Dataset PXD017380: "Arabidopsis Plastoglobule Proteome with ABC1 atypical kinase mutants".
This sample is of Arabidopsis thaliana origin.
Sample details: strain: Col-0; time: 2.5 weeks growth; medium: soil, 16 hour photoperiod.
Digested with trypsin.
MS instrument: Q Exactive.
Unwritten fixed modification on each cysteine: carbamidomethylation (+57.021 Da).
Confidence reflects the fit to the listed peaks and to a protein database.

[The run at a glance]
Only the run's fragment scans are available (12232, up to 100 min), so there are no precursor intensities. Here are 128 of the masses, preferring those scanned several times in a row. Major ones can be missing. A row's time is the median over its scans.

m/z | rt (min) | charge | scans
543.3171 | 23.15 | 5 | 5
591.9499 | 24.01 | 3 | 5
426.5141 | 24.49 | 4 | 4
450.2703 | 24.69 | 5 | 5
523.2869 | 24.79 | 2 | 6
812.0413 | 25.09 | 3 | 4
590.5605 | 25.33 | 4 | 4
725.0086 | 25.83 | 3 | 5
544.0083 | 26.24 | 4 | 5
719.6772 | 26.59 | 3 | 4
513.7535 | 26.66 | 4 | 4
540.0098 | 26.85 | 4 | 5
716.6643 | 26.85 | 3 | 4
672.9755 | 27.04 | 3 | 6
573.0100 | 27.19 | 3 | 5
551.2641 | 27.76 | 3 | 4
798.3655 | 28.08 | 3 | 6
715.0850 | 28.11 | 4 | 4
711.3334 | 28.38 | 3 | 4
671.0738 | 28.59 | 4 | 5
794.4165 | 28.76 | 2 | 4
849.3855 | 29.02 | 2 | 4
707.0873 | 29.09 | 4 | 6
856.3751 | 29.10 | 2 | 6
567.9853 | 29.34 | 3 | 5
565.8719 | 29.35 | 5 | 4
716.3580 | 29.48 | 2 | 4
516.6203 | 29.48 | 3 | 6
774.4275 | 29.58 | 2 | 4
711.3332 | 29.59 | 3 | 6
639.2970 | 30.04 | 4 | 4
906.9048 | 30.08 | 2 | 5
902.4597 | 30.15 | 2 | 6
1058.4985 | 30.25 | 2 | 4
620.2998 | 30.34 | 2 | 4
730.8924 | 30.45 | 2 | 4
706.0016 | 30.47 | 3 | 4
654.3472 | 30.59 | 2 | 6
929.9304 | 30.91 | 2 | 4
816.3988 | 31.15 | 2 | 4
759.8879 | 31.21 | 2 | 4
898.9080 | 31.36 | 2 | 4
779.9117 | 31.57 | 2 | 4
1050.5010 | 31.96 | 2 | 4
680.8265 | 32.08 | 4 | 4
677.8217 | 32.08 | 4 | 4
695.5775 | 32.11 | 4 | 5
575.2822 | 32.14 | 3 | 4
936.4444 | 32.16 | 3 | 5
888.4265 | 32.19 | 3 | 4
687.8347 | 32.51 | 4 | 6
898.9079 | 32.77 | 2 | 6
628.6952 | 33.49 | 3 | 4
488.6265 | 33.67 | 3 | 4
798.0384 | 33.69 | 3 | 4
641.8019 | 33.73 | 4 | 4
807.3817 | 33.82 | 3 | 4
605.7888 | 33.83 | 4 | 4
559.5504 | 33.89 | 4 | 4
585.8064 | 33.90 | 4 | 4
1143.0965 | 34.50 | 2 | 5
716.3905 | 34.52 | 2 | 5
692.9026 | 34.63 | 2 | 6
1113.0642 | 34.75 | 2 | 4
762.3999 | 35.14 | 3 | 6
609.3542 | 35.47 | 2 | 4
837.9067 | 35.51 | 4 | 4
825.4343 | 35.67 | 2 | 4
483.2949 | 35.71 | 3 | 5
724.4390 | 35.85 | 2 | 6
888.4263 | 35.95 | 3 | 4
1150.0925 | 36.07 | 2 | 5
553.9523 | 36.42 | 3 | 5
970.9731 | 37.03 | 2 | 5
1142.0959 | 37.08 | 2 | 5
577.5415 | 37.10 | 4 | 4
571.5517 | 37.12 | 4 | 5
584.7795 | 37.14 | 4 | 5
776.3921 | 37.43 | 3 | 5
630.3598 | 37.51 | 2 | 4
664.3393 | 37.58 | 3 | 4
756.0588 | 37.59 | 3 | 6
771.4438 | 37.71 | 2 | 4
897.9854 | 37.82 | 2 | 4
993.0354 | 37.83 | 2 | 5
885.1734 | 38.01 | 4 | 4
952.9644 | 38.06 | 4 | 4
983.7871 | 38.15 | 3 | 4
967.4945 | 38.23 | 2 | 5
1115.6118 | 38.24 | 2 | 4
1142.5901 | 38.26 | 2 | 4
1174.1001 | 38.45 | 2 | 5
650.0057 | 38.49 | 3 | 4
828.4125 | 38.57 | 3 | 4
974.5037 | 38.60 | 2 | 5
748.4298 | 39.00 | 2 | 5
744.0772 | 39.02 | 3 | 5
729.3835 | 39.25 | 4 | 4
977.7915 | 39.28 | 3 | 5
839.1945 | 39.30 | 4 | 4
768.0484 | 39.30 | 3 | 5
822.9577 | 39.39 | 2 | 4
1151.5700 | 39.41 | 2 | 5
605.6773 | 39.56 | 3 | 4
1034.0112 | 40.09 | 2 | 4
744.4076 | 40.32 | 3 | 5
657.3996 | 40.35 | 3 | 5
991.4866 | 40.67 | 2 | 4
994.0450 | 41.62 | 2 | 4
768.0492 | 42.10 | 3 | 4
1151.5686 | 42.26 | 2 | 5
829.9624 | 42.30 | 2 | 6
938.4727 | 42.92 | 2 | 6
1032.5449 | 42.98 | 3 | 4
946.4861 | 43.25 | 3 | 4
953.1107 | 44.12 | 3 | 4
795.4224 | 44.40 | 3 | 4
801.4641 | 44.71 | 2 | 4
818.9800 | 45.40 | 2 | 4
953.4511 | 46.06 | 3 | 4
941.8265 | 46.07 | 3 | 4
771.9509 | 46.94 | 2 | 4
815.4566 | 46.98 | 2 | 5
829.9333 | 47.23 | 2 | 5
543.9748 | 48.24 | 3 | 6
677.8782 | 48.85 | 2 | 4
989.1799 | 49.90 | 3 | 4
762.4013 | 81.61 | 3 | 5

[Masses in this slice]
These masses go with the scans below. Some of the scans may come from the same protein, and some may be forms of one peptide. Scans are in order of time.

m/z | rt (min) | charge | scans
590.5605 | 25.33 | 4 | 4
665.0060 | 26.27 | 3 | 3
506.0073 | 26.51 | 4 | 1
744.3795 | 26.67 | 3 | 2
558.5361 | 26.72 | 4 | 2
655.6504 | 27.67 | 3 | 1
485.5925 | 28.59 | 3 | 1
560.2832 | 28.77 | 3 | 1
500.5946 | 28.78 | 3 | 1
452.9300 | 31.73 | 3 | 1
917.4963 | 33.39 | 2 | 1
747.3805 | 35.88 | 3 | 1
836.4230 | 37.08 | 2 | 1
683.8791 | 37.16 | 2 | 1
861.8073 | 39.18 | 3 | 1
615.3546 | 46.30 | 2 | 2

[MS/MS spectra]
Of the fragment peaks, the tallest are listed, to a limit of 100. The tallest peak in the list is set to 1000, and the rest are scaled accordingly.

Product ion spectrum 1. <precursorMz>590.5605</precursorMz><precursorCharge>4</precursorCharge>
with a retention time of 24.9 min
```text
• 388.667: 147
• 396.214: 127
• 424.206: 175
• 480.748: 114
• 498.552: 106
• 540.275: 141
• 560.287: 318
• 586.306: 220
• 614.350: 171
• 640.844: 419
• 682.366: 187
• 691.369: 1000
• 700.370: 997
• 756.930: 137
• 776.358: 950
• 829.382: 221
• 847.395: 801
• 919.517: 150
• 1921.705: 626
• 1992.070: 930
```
Labelled peaks: 560.287: y4; 776.358: y6; 847.395: y7; 424.206: y7^2; 480.748: y8^2; 614.350: b5; 700.370: b12^2; 756.930: b13^2; 829.382: y7-H2O; 640.844: b11-H2O^2; 691.369: b12-H2O^2; 586.306: precursor-NH3^4
Best candidate: KKEEVKPQETTTLASEFEHK (strong, 90%)

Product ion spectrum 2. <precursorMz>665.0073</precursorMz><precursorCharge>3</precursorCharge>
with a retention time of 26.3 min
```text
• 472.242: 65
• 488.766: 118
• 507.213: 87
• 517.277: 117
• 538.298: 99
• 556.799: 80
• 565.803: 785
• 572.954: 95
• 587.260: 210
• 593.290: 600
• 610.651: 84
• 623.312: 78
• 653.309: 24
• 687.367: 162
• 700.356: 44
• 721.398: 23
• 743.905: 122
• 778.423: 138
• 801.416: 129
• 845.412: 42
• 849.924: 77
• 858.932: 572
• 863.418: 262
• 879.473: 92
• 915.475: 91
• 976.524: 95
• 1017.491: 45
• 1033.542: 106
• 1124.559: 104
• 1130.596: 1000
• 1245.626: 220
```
Labelled peaks: 721.398: y6; 778.423: y7; 879.473: y8; 976.524: y9; 488.766: y9^2; 1033.542: y10; 517.277: y10^2; 1130.596: y11; 565.803: y11^2; 1245.626: y12; 623.312: y12^2; 687.367: y13^2; 743.905: y14^2; 801.416: y15^2; 858.932: y16^2; 572.954: y16^3; 915.475: y17^2; 610.651: y17^3; 507.213: b4; 863.418: b7; 1017.491: b9; 556.799: y11-H2O^2; 849.924: y16-H2O^2; 845.412: b7-H2O; 472.242: DDLK internal; 538.298: PGPTGK internal
Best candidate: YIDDLKDPGPTGKPYSAR (very strong, 99%)

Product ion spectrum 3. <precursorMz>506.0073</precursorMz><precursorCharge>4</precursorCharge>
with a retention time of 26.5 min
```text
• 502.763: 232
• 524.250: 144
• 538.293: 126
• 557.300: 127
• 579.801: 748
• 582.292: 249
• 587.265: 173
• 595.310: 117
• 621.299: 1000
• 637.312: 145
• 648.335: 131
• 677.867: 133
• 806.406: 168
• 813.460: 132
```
Labelled peaks: 524.250: y4; 621.299: y5; 806.406: y7; 502.763: y9^2; 579.801: y11^2; 637.312: y12^2; 582.292: y16^3
Best candidate: YIDDLKDPGPTGKPYS[Formyl]AR (very weak, 35%)

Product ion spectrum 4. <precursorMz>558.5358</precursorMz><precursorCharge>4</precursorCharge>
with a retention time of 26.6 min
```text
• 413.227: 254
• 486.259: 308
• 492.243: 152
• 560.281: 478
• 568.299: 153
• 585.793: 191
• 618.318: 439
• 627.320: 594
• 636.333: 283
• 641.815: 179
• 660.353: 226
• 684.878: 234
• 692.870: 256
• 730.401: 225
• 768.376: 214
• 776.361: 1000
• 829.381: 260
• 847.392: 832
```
Relative to scan 1, this peptide measures about 128.10 Da lighter. Recurring here: that scan's y4, y6 and y7. Shifted by that mass, divided by the ion's charge: scan 1's b5 to 486.259 (b4 here), b12^2 to 636.333 (b11^2 here), b13^2 to 692.870 (b12^2 here).
Labelled peaks: 560.281: y4; 776.361: y6; 847.392: y7; 486.259: b4; 585.793: b10^2; 636.333: b11^2; 692.870: b12^2; 829.381: y7-H2O; 627.320: b11-H2O^2
Best candidate: KEEVKPQETTTLASEFEHK (strong, 90%)

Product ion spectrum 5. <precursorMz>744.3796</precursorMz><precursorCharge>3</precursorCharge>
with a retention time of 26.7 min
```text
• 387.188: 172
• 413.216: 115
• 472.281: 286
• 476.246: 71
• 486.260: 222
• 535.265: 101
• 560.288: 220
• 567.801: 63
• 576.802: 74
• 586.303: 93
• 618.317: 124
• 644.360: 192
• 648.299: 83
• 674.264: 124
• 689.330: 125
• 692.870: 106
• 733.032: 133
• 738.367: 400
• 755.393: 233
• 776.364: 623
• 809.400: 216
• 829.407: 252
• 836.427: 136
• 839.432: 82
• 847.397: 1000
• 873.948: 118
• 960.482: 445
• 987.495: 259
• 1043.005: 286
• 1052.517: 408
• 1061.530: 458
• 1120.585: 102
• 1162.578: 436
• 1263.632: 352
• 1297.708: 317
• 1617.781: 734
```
The same neutral mass as scan 4, in a different charge state and at about the same time. The peaks in common include that scan's b4, b12^2, y4, y6 and y7.
Labelled peaks: 413.216: y3; 560.288: y4; 689.330: y5; 776.364: y6; 847.397: y7; 960.482: y8; 1061.530: y9; 1162.578: y10; 1263.632: y11; 1617.781: y14; 809.400: y14^2; 987.495: y17^2; 387.188: b3; 486.260: b4; 692.870: b12^2; 836.427: b15^2; 1043.005: b18^2; 476.246: b8-NH3^2; 1052.517: b9-NH3; 576.802: b10-H2O^2; 738.367: precursor-H2O^3
Best candidate: KEEVKPQETTTLASEFEHK (very strong, 99%)

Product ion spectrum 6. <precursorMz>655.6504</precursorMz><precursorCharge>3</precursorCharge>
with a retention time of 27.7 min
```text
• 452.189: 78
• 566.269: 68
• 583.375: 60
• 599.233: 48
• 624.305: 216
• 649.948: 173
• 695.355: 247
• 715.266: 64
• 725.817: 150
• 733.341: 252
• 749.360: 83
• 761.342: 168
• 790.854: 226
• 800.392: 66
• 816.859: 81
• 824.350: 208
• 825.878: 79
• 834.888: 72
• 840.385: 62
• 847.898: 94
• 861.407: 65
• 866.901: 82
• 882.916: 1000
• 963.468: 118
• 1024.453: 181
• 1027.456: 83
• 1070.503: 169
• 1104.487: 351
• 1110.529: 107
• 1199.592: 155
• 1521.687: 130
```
Labelled peaks: 695.355: y6; 1199.592: y10; 733.341: y12^2; 790.854: y13^2; 882.916: y15^2; 1024.453: b9; 1521.687: b13; 761.342: b13^2; 825.878: b14^2; 861.407: b15^2; 816.859: b14-H2O^2; 452.189: NHEA internal
Best candidate: TVALDHEEEFVNHEAPK (very strong, 99%)

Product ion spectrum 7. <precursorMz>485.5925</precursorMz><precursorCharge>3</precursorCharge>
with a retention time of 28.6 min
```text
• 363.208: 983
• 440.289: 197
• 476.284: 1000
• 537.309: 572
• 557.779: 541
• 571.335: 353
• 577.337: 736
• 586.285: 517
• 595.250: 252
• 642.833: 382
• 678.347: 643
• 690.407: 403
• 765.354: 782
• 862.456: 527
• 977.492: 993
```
Labelled peaks: 476.284: y4; 577.337: y5; 690.407: y6; 862.456: y8; 977.492: y9; 557.779: y10^2; 586.285: y11^2; 642.833: y12^2; 678.347: y13^2; 765.354: b8
Best candidate: VALGHDGDLTLTSR (very strong, 99%)

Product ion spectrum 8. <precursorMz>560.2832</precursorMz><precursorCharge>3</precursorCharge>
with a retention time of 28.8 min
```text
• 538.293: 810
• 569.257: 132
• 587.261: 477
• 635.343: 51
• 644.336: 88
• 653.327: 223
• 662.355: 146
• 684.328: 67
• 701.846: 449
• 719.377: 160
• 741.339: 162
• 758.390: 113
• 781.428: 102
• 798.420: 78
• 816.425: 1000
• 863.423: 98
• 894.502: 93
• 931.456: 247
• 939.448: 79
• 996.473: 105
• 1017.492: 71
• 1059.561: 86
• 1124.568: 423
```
Compared with scan 2, this peptide measures about 314.17 Da lighter. The peaks in common include that scan's b7 and b9. Moved by the same mass, divided by the ion's charge: that scan's y9 to 662.355 (y6 here), y10 to 719.377 (y7 here), y11 to 816.425 (y8 here), y12 to 931.456 (y9 here), y15^2 to 644.336 (y12^2 here).
Labelled peaks: 662.355: y6; 719.377: y7; 816.425: y8; 931.456: y9; 1059.561: y10; 644.336: y12^2; 701.846: y13^2; 758.390: y14^2; 863.423: b7; 1017.492: b9; 798.420: y8-H2O
Best candidate: YIDDLKDPGPTGKPY (very strong, 99%)

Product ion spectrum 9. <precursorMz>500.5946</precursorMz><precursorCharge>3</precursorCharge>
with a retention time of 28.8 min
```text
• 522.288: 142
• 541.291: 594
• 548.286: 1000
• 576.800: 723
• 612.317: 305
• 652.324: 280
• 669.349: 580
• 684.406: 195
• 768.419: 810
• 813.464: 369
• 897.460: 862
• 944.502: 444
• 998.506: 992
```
Labelled peaks: 541.291: y4; 669.349: y5; 768.419: y6; 897.460: y7; 998.506: y8; 548.286: y9^2; 576.800: y10^2; 612.317: y11^2; 652.324: y5-NH3
Best candidate: LYAGPTEVQWHAK (very strong, 99%)

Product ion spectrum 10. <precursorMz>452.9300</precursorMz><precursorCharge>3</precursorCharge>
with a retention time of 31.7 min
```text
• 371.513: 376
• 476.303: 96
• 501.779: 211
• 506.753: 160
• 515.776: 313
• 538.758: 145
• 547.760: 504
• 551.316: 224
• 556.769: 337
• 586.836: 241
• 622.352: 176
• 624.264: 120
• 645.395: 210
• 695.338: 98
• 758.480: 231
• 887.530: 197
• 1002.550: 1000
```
Labelled peaks: 645.395: y5; 758.480: y6; 887.530: y7; 1002.550: y8; 501.779: y8^2; 551.316: y9^2; 586.836: y10^2; 622.352: y11^2
Best candidate: LAAVDELEQLKK (very strong, 99%)

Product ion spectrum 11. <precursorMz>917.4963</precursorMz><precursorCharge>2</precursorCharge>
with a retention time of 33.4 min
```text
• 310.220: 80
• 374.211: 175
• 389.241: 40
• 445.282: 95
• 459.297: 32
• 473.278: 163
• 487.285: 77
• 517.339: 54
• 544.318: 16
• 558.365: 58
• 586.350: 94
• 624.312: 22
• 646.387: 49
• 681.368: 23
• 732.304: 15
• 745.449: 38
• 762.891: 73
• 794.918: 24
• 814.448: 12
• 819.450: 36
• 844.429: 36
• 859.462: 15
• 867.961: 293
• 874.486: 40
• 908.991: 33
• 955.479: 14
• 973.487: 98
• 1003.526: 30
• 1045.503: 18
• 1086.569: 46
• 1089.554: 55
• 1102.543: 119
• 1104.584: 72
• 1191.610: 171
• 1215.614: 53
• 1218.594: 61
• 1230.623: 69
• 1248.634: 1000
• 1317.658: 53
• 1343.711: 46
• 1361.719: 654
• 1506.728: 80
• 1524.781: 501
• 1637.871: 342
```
Labelled peaks: 389.241: y3; 517.339: y4; 646.387: y5; 745.449: y6; 874.486: y7; 1003.526: y8; 1104.584: y9; 1191.610: y10; 1248.634: y11; 1361.719: y12; 681.368: y12^2; 1524.781: y13; 762.891: y13^2; 1637.871: y14; 819.450: y14^2; 867.961: y15^2; 473.278: b4; 586.350: b5; 1089.554: b10; 1317.658: b12; 844.429: b15^2; 1086.569: y9-H2O; 1230.623: y11-H2O; 1343.711: y12-H2O; 859.462: y15-NH3^2; 445.282: a4; 558.365: a5; 908.991: precursor-NH3^2; 374.211: PLY internal; 544.318: PLYIG internal
Best candidate: VPLYIGSTEEVEKLEK (very strong, 99%)

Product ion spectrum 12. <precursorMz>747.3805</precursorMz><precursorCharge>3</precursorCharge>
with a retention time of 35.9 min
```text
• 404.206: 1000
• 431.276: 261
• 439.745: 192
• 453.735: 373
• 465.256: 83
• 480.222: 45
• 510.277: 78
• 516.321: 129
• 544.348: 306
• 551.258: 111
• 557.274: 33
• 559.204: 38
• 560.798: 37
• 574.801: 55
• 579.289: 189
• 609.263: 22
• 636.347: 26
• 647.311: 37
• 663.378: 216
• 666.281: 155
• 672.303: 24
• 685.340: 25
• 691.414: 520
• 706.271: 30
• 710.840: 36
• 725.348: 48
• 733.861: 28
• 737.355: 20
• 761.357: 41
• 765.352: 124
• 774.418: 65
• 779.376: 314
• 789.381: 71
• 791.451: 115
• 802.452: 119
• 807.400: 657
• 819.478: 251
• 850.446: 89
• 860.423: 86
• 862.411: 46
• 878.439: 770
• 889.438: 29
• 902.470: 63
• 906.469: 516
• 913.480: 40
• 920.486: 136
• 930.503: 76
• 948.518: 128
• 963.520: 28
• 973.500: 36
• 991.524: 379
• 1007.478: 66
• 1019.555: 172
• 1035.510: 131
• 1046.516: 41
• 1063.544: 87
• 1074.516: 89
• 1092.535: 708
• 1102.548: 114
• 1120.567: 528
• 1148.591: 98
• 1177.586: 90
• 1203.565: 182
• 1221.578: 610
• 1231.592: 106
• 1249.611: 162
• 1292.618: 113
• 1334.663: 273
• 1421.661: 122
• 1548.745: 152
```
Labelled peaks: none
Best candidate: unidentified

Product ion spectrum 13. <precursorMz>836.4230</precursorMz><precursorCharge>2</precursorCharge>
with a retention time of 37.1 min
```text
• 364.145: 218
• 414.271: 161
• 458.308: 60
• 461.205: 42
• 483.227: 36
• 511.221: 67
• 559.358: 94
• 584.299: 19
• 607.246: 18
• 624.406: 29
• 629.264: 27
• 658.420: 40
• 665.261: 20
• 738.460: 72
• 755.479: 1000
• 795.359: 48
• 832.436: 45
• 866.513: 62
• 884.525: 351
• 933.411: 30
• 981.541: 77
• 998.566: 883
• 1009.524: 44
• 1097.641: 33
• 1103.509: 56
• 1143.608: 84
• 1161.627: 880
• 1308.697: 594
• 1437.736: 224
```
Labelled peaks: 458.308: y4; 559.358: y5; 658.420: y6; 755.479: y7; 884.525: y8; 998.566: y9; 1161.627: y10; 1308.697: y11; 1437.736: y12; 364.145: b3; 511.221: b4; 738.460: y7-NH3; 866.513: y8-H2O; 981.541: y9-NH3; 1143.608: y10-H2O; 483.227: a4
Best candidate: YAEFYNEPVTGLIR (very strong, 99%)

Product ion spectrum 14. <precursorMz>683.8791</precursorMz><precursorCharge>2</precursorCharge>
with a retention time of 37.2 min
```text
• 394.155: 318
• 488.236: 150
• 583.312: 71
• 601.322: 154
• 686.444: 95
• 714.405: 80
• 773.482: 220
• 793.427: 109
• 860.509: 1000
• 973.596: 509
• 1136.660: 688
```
Labelled peaks: 686.444: y6; 773.482: y7; 860.509: y8; 973.596: y9; 1136.660: y10
Best candidate: TEYLSSAELLLK (strong, 90%)

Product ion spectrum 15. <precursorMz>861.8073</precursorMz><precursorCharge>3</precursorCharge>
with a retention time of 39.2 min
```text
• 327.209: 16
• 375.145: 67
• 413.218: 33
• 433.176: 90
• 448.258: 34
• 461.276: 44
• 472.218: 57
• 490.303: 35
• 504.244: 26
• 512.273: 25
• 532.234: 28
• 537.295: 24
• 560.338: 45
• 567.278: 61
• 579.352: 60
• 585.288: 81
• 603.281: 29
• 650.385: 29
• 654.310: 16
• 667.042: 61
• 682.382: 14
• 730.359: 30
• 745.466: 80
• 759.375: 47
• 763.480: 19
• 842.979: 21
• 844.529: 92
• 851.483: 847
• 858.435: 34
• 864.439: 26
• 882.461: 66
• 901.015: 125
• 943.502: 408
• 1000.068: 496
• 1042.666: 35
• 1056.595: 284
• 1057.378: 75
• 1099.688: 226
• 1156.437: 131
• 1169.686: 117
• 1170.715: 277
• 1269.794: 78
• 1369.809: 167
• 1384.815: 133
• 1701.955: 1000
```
Labelled peaks: none
Best candidate: no reliable match

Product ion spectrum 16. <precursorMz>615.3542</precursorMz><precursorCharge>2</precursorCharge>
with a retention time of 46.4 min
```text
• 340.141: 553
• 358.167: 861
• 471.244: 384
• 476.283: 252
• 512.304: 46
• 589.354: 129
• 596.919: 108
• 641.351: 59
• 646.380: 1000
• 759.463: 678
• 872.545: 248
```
Labelled peaks: 646.380: y6; 759.463: y7; 872.545: y8; 358.167: b3; 471.244: b4
Best candidate: EIDLIVADITK (moderate, 80%)

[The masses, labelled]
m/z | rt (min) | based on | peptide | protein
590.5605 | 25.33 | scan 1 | KKEEVKPQETTTLASEFEHK | ERD10
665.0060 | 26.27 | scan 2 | YIDDLKDPGPTGKPYSAR | CFBP1
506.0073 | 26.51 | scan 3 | YIDDLKDPGPTGKPYS[Formyl]AR (only a guess) | CFBP1, if the peptide is right
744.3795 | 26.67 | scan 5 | KEEVKPQETTTLASEFEHK | ERD10
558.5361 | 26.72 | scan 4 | KEEVKPQETTTLASEFEHK | ERD10
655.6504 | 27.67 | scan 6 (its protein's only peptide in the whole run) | TVALDHEEEFVNHEAPK | Similarity to heat shock protein (Q9FND5) (rests on one peptide)
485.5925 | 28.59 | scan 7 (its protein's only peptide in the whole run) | VALGHDGDLTLTSR | glucose-6-phosphate 1-epimerase (Q9SVZ5) (rests on one peptide)
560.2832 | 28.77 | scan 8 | YIDDLKDPGPTGKPY | CFBP1
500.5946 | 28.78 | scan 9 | LYAGPTEVQWHAK | APS3 (or a close relative)
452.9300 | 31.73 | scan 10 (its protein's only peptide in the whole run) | LAAVDELEQLKK | starch synthase (A0A7G2FKR7) (rests on one peptide)
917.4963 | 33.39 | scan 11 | VPLYIGSTEEVEKLEK | CFBP1
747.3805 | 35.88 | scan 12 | unknown | -
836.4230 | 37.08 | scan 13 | YAEFYNEPVTGLIR | MJE7.7
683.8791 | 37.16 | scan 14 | TEYLSSAELLLK | MJE7.7
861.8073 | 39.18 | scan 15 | unknown | -
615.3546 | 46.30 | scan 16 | EIDLIVADITK (uncertain) | NAD(P)-binding Rossmann-fold superfamily protein (F4JRN8), if the peptide is right

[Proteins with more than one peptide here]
- Scans 1, 4 and 5: 2 peptides of Dehydrin ERD10 (ERD10, P42759). These scans cover residues 38-57 of its 260 residues.
- Scans 2, 8 and 11: 3 peptides of Fructose-1,6-bisphosphatase 1, chloroplastic (CFBP1, P25851). These scans cover residues 311-328 and 399-414 of its 417 residues. Scan 3 may belong here too.
- Scans 13 and 14: 2 peptides of FAD-dependent oxidoreductase domain-containing protein 1 (MJE7.7, Q9LV69). These scans cover residues 165-176 and 219-232 of its 459 residues.